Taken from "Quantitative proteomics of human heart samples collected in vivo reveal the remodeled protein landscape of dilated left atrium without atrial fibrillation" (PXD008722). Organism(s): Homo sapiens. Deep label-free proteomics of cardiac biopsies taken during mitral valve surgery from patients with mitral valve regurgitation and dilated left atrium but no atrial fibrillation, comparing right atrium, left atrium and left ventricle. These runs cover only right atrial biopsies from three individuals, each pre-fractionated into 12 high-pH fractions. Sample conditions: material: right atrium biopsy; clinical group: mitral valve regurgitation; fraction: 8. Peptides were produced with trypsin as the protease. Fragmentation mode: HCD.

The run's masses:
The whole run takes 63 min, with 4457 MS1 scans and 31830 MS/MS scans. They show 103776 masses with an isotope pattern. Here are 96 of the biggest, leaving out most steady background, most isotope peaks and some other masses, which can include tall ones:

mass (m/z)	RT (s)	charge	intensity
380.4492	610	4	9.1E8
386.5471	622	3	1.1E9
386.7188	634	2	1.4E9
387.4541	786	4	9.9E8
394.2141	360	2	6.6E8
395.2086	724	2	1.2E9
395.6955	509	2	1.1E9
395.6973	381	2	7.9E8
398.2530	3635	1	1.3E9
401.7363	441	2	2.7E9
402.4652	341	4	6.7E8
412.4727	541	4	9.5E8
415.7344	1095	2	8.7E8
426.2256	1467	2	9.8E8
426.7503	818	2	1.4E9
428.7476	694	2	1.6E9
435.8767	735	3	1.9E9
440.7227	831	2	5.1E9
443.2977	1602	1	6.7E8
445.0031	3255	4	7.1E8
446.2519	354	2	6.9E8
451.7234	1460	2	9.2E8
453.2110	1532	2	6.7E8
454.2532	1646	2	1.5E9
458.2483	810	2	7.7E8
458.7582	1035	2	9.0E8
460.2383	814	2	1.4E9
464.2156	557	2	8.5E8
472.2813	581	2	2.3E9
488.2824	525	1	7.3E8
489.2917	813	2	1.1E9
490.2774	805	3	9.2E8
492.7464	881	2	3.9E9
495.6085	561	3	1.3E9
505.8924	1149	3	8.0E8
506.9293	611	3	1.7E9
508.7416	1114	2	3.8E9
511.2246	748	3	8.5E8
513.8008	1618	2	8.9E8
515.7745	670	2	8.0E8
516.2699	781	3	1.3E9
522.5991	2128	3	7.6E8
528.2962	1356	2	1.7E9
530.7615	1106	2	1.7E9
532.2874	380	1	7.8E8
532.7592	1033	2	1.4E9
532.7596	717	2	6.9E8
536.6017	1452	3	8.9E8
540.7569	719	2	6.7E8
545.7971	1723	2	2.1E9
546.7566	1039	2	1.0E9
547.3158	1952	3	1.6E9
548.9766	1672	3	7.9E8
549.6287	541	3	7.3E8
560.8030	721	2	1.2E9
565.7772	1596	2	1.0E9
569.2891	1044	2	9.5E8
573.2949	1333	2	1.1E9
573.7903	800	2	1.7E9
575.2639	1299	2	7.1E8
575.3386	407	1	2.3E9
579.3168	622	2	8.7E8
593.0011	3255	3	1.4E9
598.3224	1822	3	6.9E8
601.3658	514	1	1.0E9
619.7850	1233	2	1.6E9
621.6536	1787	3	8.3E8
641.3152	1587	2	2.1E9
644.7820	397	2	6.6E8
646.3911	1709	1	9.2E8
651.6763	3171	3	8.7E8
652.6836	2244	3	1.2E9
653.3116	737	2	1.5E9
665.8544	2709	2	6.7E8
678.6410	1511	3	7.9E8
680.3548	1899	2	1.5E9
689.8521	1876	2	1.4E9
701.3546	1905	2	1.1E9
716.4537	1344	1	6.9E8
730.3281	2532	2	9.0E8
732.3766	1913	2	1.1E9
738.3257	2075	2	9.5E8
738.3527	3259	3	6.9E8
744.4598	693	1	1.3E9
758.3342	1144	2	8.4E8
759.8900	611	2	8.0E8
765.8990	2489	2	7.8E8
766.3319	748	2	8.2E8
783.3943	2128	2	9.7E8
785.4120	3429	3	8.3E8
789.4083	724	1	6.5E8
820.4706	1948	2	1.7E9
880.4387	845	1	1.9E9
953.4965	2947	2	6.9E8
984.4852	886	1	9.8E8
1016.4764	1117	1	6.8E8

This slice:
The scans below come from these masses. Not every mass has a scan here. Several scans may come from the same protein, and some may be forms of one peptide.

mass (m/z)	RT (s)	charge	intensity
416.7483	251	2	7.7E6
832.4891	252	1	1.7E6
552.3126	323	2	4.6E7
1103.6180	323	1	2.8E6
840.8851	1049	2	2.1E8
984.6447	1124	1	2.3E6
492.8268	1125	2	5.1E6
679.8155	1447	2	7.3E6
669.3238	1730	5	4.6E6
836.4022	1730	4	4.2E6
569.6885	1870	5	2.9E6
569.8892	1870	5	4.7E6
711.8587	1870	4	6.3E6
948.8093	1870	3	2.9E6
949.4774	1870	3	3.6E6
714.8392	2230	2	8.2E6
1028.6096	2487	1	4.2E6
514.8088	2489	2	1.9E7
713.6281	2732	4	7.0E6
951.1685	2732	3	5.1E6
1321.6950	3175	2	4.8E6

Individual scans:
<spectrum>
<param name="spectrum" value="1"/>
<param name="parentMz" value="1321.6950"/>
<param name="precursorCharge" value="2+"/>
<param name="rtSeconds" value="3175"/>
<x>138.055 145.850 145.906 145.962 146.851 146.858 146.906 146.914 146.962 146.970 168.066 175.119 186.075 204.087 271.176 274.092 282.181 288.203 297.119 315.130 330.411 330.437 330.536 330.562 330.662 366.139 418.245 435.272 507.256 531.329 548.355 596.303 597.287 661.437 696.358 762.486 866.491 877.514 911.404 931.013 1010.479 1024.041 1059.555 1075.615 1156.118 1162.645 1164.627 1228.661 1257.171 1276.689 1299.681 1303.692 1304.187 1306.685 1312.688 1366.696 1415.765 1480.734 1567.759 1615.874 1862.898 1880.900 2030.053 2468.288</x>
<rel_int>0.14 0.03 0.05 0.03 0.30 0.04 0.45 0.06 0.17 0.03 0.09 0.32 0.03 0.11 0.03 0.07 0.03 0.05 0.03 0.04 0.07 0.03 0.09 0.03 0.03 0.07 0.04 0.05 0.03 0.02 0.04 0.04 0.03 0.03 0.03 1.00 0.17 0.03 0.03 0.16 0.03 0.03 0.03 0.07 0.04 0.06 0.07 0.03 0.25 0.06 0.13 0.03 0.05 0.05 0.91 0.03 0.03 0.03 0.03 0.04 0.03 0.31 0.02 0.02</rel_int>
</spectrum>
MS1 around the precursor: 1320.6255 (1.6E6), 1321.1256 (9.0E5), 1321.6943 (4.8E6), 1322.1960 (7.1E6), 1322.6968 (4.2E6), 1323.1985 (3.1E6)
Fragment assignments:
175.119 → y1 +R
288.203 → y2 +I
435.272 → y3 +F
548.355 → y4 +L
661.437 → y5 +I
762.486 → y6 +T
877.514 → y7 +D
1075.615 → y9 +PT
1162.645 → y10 +S
1276.689 → y11 +N
866.491 → y15^2
931.013 → y16^2 +E
1024.041 → y18^2 +GE
1059.555 → y19^2 +A
1164.627 → y21^2 +PL
1228.661 → y22^2 +Q
1257.171 → y23^2 +G
315.130 → b3 +EGQ
596.303 → b6 +PLA
911.404 → b9 +GEE
1010.479 → b10 +V
1366.696 → b13 +SIR
1480.734 → b14 +N
1567.759 → b15 +S
1880.900 → b18 +PTD
271.176 → y2-NH3
418.245 → y3-NH3
531.329 → y4-NH3
1415.765 → y12-NH3
1615.874 → y14-NH3
2030.053 → y18-NH3
1156.118 → y21-NH3^2
297.119 → b3-H2O
507.256 → b5-H2O
1862.898 → b18-H2O
1312.688 → prec-H2O^2
282.181 → int. PLA
597.287 → int. PLAGEE
Ranking:
#1 EGQPLAGEEVSIRNSPTDTILFIR (0.99)

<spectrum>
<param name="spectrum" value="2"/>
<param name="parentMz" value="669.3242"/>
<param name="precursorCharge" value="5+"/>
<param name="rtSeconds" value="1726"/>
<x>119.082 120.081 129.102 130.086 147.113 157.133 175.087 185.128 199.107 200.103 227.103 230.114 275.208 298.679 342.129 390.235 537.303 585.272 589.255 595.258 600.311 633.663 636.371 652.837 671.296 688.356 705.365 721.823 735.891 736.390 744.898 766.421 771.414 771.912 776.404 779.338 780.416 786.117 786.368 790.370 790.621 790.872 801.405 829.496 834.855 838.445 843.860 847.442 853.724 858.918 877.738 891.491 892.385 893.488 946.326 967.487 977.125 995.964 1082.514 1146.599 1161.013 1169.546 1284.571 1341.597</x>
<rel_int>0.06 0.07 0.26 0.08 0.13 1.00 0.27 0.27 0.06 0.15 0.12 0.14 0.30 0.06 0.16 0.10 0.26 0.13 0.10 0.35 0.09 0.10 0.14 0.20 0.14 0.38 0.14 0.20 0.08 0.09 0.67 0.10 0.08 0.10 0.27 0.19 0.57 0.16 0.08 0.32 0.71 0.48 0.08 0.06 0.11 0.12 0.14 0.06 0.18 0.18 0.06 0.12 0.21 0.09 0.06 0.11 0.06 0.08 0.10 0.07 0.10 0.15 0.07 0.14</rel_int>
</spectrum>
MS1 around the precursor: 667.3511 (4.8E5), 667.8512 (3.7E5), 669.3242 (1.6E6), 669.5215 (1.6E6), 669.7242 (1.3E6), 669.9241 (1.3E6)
Fragment assignments:
147.113 → y1 +K
275.208 → y2 +K
390.235 → y3 +D
537.303 → y4 +F
636.371 → y5 +V
838.445 → y6 +W[Oxidation]
967.487 → y7 +E
1082.514 → y8 +D
1169.546 → y9 +S
585.272 → y9^2
1284.571 → y10 +D
1341.597 → y11 +G
671.296 → y11^2
721.823 → y12^2 +T
779.338 → y13^2 +D
843.860 → y14^2 +E
892.385 → y15^2 +P
595.258 → y15^3
853.724 → y23^3
977.125 → y27^3
185.128 → b2 +AI
744.898 → b15^2
780.416 → b16^2 +A
129.102 → y1-H2O
130.086 → y1-NH3
834.855 → y14-H2O^2
766.421 → b8-H2O
735.891 → b15-H2O^2
736.390 → b15-NH3^2
771.414 → b16-H2O^2
157.133 → a2
199.107 → int. PE-CO
227.103 → int. PE
230.114 → int. TQ
342.129 → int. PED
120.081 → F immonium
771.912 → b16-H2O^2+i
Ranking:
#1 AITQGNKAPARPAPDAPEDTGDSDEW[Oxidation]VFDKK (0.90)

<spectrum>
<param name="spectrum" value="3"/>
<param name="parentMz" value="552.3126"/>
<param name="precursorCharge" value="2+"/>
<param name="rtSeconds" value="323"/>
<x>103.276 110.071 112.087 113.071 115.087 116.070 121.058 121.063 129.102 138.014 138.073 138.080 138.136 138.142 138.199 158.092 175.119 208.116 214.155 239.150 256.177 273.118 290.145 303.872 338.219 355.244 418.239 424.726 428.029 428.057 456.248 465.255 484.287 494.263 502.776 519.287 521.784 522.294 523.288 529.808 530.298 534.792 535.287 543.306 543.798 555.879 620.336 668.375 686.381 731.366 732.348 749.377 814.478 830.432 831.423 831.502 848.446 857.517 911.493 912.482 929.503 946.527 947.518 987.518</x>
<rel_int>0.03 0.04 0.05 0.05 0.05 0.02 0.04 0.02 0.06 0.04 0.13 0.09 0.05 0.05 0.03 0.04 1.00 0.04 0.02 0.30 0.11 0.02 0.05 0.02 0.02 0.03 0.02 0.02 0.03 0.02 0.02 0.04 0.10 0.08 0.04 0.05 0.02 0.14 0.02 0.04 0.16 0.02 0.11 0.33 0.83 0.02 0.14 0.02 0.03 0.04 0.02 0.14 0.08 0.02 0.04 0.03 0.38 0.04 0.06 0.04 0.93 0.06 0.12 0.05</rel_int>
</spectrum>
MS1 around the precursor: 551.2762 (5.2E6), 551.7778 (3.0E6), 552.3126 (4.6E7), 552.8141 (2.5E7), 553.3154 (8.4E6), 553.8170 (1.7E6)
Fragment assignments:
175.119 → y1 +R
290.145 → y2 +D
418.239 → y3 +K
519.287 → y4 +T
620.336 → y5 +T
749.377 → y6 +E
848.446 → y7 +V
424.726 → y7^2
502.776 → y8^2 +R
256.177 → b2 +VR
355.244 → b3 +V
484.287 → b4 +E
686.381 → b6 +TT
814.478 → b7 +K
929.503 → b8 +D
465.255 → b8^2
158.092 → y1-NH3
273.118 → y2-NH3
731.366 → y6-H2O
732.348 → y6-NH3
830.432 → y7-H2O
831.423 → y7-NH3
987.518 → y8-NH3
494.263 → y8-NH3^2
239.150 → b2-NH3
338.219 → b3-NH3
668.375 → b6-H2O
911.493 → b8-H2O
912.482 → b8-NH3
456.248 → b8-H2O^2
543.306 → prec-H2O^2
543.798 → prec-NH3^2
112.087 → R-NH3 immonium
Ranking:
#1 VRVETTKDR (0.99)

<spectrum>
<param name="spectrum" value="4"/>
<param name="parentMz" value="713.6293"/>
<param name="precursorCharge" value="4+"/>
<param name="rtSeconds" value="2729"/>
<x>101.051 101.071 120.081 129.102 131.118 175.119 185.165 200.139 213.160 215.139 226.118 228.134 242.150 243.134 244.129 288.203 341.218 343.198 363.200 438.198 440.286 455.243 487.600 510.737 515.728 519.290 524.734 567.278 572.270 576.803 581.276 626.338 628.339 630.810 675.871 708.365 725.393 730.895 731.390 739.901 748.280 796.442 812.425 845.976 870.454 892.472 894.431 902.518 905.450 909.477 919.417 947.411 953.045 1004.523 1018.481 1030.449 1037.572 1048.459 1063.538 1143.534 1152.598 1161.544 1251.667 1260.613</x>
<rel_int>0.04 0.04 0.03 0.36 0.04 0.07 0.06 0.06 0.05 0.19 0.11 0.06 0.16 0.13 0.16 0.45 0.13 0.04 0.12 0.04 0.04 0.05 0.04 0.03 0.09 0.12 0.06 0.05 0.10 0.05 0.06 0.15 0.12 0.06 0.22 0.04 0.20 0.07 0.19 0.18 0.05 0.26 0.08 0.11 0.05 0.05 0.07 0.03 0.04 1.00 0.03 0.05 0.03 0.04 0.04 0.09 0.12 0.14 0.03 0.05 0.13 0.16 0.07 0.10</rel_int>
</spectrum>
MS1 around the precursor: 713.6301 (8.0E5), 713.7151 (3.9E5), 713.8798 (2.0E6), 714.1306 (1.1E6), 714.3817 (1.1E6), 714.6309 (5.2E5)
Fragment assignments:
175.119 → y1 +R
288.203 → y2 +L
628.339 → y5 +PQD
725.393 → y6 +P
363.200 → y6^2
812.425 → y7 +S
909.477 → y8 +P
455.243 → y8^2
1037.572 → y9 +K
519.290 → y9^2
1152.598 → y10 +D
576.803 → y10^2
1251.667 → y11 +V
626.338 → y11^2
675.871 → y12^2 +V
739.901 → y13^2 +Q
796.442 → y14^2 +L
845.976 → y15^2 +V
902.518 → y16^2 +L
953.045 → y17^2 +T
870.454 → y23^3
243.134 → b2 +IE
748.280 → b6
947.411 → b8 +KA
1048.459 → b9 +T
524.734 → b9^2
1161.544 → b10 +L
581.276 → b10^2
1260.613 → b11 +V
630.810 → b11^2
708.365 → y6-NH3
730.895 → y13-H2O^2
731.390 → y13-NH3^2
1030.449 → b9-H2O
515.728 → b9-H2O^2
1143.534 → b10-H2O
572.270 → b10-H2O^2
215.139 → a2
919.417 → a8
185.165 → int. LV-CO
200.139 → int. KA
213.160 → int. LV
226.118 → int. PQ
228.134 → int. QV
242.150 → int. LQ
244.129 → int. DK
341.218 → int. VLQ
343.198 → int. VDK
438.198 → int. PPQD
440.286 → int. VLQV
101.071 → Q immonium
Ranking:
#1 IENM[Oxidation]EDKATLVLQVVDKPSPPQDLR (0.99)

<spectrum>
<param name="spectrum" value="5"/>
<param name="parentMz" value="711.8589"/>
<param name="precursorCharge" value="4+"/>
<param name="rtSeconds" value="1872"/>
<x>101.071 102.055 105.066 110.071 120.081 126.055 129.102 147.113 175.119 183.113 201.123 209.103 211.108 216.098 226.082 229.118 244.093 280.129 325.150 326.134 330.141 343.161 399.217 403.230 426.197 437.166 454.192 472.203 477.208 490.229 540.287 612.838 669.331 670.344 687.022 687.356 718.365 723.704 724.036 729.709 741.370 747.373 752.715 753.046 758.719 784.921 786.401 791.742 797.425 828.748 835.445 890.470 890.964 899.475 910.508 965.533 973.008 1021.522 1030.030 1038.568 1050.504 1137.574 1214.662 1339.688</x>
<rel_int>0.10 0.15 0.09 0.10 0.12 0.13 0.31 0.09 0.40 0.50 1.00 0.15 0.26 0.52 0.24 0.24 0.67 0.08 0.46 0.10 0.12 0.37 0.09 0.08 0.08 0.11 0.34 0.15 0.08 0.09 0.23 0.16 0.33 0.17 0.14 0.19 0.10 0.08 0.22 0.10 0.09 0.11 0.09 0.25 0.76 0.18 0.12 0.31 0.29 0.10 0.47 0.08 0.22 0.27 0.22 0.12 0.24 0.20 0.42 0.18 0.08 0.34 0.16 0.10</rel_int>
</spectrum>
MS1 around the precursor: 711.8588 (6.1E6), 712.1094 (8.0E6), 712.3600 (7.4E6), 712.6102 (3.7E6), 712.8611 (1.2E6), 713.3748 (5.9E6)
Fragment assignments:
175.119 → y1 +R
403.230 → y3 +LD
540.287 → y4 +H
669.331 → y5 +E
797.425 → y6 +K
399.217 → y6^2
910.508 → y7 +L
1038.568 → y8 +Q
612.838 → y10^2 +SV
1339.688 → y11 +D
784.921 → y13^2 +TK
835.445 → y14^2 +T
899.475 → y15^2 +Q
973.008 → y16^2 +F
1030.030 → y17^2 +N
687.022 → y17^3
729.709 → y18^3 +Q
1137.574 → y19^2 +S
758.719 → y19^3
791.742 → y20^3 +V
229.118 → b2 +EV
343.161 → b3 +N
472.203 → b4 +E
890.470 → y15-H2O^2
890.964 → y15-NH3^2
211.108 → b2-H2O
325.150 → b3-H2O
326.134 → b3-NH3
454.192 → b4-H2O
102.055 → a1
201.123 → a2
216.098 → int. SQ
226.082 → int. NE-H2O
244.093 → int. NE
330.141 → int. SQN
477.208 → int. SQNF
101.071 → Q immonium
110.071 → H immonium
120.081 → F immonium
687.356 → y17^3+i
Ranking:
#1 EVNEVSQNFQTTKDSVQLKEHLDR (0.99)

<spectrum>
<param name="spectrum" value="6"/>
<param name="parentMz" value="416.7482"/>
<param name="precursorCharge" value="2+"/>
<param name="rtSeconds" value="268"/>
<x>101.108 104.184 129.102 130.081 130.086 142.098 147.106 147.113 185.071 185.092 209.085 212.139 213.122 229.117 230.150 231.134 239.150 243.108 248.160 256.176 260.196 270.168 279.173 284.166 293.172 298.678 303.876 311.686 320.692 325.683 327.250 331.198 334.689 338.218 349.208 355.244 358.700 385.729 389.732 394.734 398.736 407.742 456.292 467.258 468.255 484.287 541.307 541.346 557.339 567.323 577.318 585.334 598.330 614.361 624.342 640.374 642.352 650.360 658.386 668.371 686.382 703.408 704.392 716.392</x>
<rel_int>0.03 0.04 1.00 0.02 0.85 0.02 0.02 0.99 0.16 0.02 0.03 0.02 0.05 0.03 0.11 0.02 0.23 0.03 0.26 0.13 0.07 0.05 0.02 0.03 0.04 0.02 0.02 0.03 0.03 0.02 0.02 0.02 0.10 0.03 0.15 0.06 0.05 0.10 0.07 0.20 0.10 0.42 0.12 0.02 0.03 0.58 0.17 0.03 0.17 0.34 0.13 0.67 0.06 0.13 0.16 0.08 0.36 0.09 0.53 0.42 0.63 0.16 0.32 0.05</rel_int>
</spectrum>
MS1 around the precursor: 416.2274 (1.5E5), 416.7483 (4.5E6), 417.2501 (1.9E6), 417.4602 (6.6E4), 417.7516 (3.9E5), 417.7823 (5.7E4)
Relative to scan 3, the neutral mass is about 271.13 Da lighter. The peaks in common include that scan's b2, b3, b4 and b6. Shifted by that mass: scan 3's y3 to 147.113 (y1 here), y4 to 248.160 (y2 here), y5 to 349.208 (y3 here), y7 to 577.318 (y5 here).
Fragment assignments:
147.113 → y1 +K
248.160 → y2 +T
349.208 → y3 +T
577.318 → y5 +VE
256.176 → b2 +VR
355.244 → b3 +V
484.287 → b4 +E
585.334 → b5 +T
293.172 → b5^2
686.382 → b6 +T
129.102 → y1-H2O
130.086 → y1-NH3
230.150 → y2-H2O
231.134 → y2-NH3
331.198 → y3-H2O
716.392 → y6-NH3
358.700 → y6-NH3^2
239.150 → b2-NH3
338.218 → b3-NH3
467.258 → b4-NH3
567.323 → b5-H2O
284.166 → b5-H2O^2
668.371 → b6-H2O
334.689 → b6-H2O^2
327.250 → a3
456.292 → a4
557.339 → a5
658.386 → a6
407.742 → prec-H2O^2
229.117 → int. VE
101.108 → K immonium
Ranking:
#1 VRVETTK (0.99)

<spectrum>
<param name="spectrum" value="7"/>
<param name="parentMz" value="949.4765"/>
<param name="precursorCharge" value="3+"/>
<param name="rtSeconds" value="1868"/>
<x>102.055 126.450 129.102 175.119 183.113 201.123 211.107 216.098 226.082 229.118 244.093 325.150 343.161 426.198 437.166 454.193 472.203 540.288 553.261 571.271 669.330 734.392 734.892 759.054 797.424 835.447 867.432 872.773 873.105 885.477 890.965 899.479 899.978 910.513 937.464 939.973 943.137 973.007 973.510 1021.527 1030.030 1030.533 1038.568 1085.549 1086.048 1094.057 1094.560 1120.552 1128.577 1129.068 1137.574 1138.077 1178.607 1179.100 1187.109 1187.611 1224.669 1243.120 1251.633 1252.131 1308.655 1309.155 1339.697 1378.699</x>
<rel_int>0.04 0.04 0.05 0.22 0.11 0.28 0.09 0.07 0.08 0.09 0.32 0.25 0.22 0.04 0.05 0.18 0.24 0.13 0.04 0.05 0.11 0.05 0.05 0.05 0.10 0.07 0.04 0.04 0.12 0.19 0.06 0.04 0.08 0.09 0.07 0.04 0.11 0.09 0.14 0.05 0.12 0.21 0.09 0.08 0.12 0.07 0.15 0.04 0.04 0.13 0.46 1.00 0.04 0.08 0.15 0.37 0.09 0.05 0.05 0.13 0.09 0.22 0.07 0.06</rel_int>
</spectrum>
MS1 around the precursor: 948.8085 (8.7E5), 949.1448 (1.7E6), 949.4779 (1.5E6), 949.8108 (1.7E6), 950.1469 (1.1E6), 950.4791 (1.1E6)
Fragment assignments:
175.119 → y1 +R
540.288 → y4 +HLD
669.330 → y5 +E
797.424 → y6 +K
910.513 → y7 +L
1038.568 → y8 +Q
1224.669 → y10 +SV
1339.697 → y11 +D
734.392 → y12^2 +K
835.447 → y14^2 +TT
899.479 → y15^2 +Q
973.007 → y16^2 +F
1030.030 → y17^2 +N
1094.057 → y18^2 +Q
1137.574 → y19^2 +S
1187.109 → y20^2 +V
1251.633 → y21^2 +E
1308.655 → y22^2 +N
872.773 → y22^3
229.118 → b2 +EV
343.161 → b3 +N
472.203 → b4 +E
571.271 → b5 +V
890.965 → y15-NH3^2
1085.549 → y18-NH3^2
1128.577 → y19-H2O^2
1129.068 → y19-NH3^2
1178.607 → y20-NH3^2
1243.120 → y21-NH3^2
211.107 → b2-H2O
325.150 → b3-H2O
454.193 → b4-H2O
553.261 → b5-H2O
102.055 → a1
201.123 → a2
943.137 → prec-NH3^3
216.098 → int. SQ
226.082 → int. NE-H2O
244.093 → int. NE
734.892 → y12^2+i
873.105 → y22^3+i
899.978 → y15^2+i
973.510 → y16^2+i
1030.533 → y17^2+i
1086.048 → y18-NH3^2+i
1094.560 → y18^2+i
1138.077 → y19^2+i
1179.100 → y20-NH3^2+i
1187.611 → y20^2+i
1252.131 → y21^2+i
1309.155 → y22^2+i
Ranking:
#1 EVNEVSQNFQTTKDSVQLKEHLDR isolated at M+2 (0.99)

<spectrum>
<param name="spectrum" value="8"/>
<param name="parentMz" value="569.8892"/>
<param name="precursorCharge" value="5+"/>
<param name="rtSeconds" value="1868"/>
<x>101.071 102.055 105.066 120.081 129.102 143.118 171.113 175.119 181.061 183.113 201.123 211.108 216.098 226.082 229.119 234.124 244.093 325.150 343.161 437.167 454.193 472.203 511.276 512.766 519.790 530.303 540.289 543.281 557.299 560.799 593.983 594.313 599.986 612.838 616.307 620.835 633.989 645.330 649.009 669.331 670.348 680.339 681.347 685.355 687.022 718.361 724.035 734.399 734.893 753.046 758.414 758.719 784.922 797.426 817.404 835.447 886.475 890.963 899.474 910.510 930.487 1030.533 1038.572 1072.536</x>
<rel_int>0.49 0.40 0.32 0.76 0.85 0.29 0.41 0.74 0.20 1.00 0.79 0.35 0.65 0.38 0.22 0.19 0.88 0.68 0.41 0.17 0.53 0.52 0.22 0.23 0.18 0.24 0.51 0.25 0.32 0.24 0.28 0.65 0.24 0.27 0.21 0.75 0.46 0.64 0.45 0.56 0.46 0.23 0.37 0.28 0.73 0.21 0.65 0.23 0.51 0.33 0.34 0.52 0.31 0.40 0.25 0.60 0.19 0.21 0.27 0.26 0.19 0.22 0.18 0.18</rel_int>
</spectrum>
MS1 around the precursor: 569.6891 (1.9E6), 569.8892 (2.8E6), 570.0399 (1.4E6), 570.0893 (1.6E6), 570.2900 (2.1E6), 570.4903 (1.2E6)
Fragment assignments:
175.119 → y1 +R
540.289 → y4 +HLD
669.331 → y5 +E
797.426 → y6 +K
910.510 → y7 +L
1038.572 → y8 +Q
519.790 → y8^2
612.838 → y10^2 +SV
670.348 → y11^2 +D
734.399 → y12^2 +K
784.922 → y13^2 +T
835.447 → y14^2 +T
557.299 → y14^3
899.474 → y15^2 +Q
599.986 → y15^3
649.009 → y16^3 +F
687.022 → y17^3 +N
758.719 → y19^3 +SQ
229.119 → b2 +EV
343.161 → b3 +N
472.203 → b4 +E
511.276 → y8-NH3^2
890.963 → y15-NH3^2
211.108 → b2-H2O
325.150 → b3-H2O
454.193 → b4-H2O
102.055 → a1
201.123 → a2
216.098 → int. SQ
226.082 → int. NE-H2O
244.093 → int. NE
101.071 → Q immonium
120.081 → F immonium
Ranking:
#1 EVNEVSQNFQTTKDSVQLKEHLDR isolated at M+1 (0.98)

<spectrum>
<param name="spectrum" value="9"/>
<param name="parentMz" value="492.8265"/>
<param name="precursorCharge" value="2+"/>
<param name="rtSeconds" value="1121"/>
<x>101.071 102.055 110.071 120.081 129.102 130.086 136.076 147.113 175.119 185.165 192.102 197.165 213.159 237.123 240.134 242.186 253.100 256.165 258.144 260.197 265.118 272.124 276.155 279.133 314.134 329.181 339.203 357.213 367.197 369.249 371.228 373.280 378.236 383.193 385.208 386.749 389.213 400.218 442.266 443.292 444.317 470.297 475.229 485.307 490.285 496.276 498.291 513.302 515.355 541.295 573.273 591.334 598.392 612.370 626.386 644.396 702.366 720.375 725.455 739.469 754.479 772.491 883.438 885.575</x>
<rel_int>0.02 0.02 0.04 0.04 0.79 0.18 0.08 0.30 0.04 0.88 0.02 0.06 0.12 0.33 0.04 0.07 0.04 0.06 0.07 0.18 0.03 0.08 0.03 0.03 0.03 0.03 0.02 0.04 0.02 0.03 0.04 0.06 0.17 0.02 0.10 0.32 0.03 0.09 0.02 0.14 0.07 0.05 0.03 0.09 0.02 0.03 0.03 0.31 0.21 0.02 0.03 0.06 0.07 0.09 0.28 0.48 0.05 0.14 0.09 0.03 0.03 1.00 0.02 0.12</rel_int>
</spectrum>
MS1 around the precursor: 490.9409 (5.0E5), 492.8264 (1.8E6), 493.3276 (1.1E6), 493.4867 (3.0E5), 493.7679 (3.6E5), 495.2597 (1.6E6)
Fragment assignments:
147.113 → y1 +K
260.197 → y2 +L
373.280 → y3 +I
444.317 → y4 +A
515.355 → y5 +A
644.396 → y6 +E
772.491 → y7 +K
386.749 → y7^2
885.575 → y8 +I
443.292 → y8^2
213.159 → b2 +VI
470.297 → b4 +KE
612.370 → b6 +AA
725.455 → b7 +I
129.102 → y1-H2O
130.086 → y1-NH3
242.186 → y2-H2O
626.386 → y6-H2O
754.479 → y7-H2O
378.236 → y7-NH3^2
185.165 → a2
240.134 → int. KE-H2O
256.165 → int. AAI
258.144 → int. KE
272.124 → int. EAA
329.181 → int. KEA
369.249 → int. AAIL
371.228 → int. IKE
385.208 → int. EAAI
400.218 → int. KEAA
442.266 → int. IKEA
102.055 → E immonium
Ranking:
#1 VIKEAAILK (0.99)

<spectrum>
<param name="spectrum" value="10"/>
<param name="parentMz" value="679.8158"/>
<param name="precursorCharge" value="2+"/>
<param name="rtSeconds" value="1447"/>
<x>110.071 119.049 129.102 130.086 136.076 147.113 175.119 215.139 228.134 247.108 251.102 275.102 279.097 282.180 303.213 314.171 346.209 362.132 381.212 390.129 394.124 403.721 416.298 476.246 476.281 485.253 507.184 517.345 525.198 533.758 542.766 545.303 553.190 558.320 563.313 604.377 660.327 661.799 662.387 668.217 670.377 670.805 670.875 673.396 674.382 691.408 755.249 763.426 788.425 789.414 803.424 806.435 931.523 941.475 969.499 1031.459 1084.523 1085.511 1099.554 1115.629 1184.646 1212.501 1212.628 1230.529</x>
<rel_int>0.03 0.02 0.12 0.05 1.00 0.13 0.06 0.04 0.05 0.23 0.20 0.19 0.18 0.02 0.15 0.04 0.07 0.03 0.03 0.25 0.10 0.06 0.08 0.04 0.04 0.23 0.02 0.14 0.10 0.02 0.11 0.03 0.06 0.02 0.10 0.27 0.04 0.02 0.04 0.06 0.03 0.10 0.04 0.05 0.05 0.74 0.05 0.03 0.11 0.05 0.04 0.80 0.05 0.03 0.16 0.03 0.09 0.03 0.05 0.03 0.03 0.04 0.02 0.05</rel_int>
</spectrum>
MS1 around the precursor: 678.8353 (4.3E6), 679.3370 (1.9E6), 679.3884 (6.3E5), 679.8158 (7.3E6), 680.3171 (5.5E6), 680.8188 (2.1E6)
Fragment assignments:
147.113 → y1 +K
303.213 → y2 +R
416.298 → y3 +I
517.345 → y4 +T
604.377 → y5 +S
691.408 → y6 +S
346.209 → y6^2
806.435 → y7 +D
403.721 → y7^2
969.499 → y8 +Y
485.253 → y8^2
1084.523 → y9 +D
542.766 → y9^2
275.102 → b2 +[Gln->pyro-Glu]-QY
390.129 → b3 +D
553.190 → b4 +Y
668.217 → b5 +D
755.249 → b6 +S
129.102 → y1-H2O
130.086 → y1-NH3
673.396 → y6-H2O
674.382 → y6-NH3
788.425 → y7-H2O
789.414 → y7-NH3
476.246 → y8-H2O^2
533.758 → y9-H2O^2
247.108 → a2
362.132 → a3
525.198 → a4
670.805 → prec-H2O^2
215.139 → int. TI
251.102 → int. YD-CO
279.097 → int. YD
394.124 → int. DYD
136.076 → Y immonium
Ranking:
#1 [Gln->pyro-Glu]-QYDYDSSTIRK (0.99)

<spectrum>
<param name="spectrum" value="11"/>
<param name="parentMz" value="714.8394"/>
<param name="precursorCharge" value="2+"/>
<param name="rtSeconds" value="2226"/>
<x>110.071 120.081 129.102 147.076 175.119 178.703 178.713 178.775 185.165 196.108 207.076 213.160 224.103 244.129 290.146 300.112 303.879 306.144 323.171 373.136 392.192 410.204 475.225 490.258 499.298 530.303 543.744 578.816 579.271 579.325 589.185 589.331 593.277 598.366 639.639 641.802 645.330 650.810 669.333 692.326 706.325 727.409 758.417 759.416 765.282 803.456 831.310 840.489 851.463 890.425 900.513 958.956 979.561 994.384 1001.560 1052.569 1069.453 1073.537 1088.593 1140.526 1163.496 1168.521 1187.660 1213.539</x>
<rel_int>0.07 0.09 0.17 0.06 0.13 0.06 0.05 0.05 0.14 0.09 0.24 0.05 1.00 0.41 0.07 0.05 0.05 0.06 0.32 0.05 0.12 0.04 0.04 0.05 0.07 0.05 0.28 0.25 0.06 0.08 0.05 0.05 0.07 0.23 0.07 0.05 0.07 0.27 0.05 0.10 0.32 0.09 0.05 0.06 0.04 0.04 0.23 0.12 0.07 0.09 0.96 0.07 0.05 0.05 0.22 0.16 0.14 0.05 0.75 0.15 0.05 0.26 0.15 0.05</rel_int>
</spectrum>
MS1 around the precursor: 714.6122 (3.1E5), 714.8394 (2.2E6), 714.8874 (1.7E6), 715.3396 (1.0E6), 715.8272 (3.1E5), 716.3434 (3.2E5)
Fragment assignments:
147.076 → y1 +Q
244.129 → y2 +P
499.298 → y4 +RV
598.366 → y5 +V
727.409 → y6 +E
840.489 → y7 +L
578.816 → y9^2 +C[Carbamidomethyl]R
589.185 → b4
831.310 → b6 +LE
543.744 → b8^2 +VR
593.277 → b9^2 +V
641.802 → b10^2 +P
979.561 → y8-NH3
1069.453 → b8-NH3
1168.521 → b9-NH3
706.325 → prec-NH3^2
Ranking:
#1 C[Pyro-carbamidomethyl]EC[Carbamidomethyl]RLEVRVPQ (0.75)

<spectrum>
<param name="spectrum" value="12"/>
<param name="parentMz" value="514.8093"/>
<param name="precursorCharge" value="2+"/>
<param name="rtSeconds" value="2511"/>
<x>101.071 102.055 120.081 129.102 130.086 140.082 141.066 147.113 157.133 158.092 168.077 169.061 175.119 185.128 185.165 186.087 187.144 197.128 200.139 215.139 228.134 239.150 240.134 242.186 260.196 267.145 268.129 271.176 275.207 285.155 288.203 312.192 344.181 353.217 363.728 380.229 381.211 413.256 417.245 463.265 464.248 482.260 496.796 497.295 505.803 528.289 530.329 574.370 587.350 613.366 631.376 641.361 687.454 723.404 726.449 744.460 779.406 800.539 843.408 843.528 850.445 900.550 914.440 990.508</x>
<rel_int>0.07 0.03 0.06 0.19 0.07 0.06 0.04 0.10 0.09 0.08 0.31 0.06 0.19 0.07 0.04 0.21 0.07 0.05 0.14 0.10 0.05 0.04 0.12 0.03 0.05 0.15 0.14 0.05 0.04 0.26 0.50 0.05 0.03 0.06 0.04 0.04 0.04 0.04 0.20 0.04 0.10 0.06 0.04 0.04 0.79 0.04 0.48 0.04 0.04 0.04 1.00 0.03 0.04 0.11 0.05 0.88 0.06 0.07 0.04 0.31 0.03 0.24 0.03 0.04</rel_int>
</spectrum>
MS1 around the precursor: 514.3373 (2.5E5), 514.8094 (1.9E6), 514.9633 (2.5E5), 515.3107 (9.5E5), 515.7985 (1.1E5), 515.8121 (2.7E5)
Fragment assignments:
175.119 → y1 +R
288.203 → y2 +I
417.245 → y3 +E
530.329 → y4 +L
631.376 → y5 +T
744.460 → y6 +L
843.528 → y7 +V
900.550 → y8 +G
186.087 → b2 +QG
285.155 → b3 +V
271.176 → y2-NH3
613.366 → y5-H2O
726.449 → y6-H2O
363.728 → y6-H2O^2
168.077 → b2-H2O
169.061 → b2-NH3
267.145 → b3-H2O
268.129 → b3-NH3
380.229 → b4-H2O
381.211 → b4-NH3
482.260 → b5-NH3
723.404 → b7-H2O
101.071 → a1
158.092 → a2
505.803 → prec-H2O^2
187.144 → int. LT-CO
197.128 → int. LT-H2O
215.139 → int. LT
344.181 → int. TLE
102.055 → E immonium
Ranking:
#1 QGVLTLEIR (0.99)

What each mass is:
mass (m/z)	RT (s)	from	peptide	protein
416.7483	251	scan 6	VRVETTK	MYBPC3
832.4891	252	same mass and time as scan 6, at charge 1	VRVETTK	MYBPC3
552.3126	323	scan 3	VRVETTKDR	MYBPC3
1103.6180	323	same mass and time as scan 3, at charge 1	VRVETTKDR	MYBPC3
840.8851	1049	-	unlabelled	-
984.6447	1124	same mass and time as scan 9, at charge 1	VIKEAAILK	NIBAN1
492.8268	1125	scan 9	VIKEAAILK	NIBAN1
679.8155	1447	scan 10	[Gln->pyro-Glu]-QYDYDSSTIRK	NIBAN1
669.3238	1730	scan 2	AITQGNKAPARPAPDAPEDTGDSDEW[Oxidation]VFDKK	MYBPC3
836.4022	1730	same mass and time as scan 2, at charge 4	AITQGNKAPARPAPDAPEDTGDSDEW[Oxidation]VFDKK	MYBPC3
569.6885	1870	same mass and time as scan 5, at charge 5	EVNEVSQNFQTTKDSVQLKEHLDR	NIBAN1
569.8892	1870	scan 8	EVNEVSQNFQTTKDSVQLKEHLDR isolated at M+1	NIBAN1
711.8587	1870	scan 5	EVNEVSQNFQTTKDSVQLKEHLDR	NIBAN1
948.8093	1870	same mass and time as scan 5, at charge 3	EVNEVSQNFQTTKDSVQLKEHLDR	NIBAN1
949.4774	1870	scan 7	EVNEVSQNFQTTKDSVQLKEHLDR isolated at M+2	NIBAN1
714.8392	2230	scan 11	C[Pyro-carbamidomethyl]EC[Carbamidomethyl]RLEVRVPQ (uncertain)	MYBPC3, if the peptide is right
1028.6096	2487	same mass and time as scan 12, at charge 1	QGVLTLEIR	MYBPC3
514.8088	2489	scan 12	QGVLTLEIR	MYBPC3
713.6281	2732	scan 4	IENM[Oxidation]EDKATLVLQVVDKPSPPQDLR	MYBPC3
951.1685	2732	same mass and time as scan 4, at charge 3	IENM[Oxidation]EDKATLVLQVVDKPSPPQDLR	MYBPC3
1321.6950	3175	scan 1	EGQPLAGEEVSIRNSPTDTILFIR	MYBPC3

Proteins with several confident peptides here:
- Scans 1, 2, 3, 4, 6 and 12: 6 peptides of Myosin-binding protein C, cardiac-type (MYBPC3, Q14896). These scans cover residues 686-716, 725-733, 1010-1033, 1049-1073 and 1233-1241 of its 1274 residues. Scan 11 may belong here too.
- Scans 5, 7, 8, 9 and 10: 3 peptides of Protein Niban 1 (NIBAN1, Q9BZQ8). These scans cover residues 372-395, 483-493 and 556-564 of its 928 residues.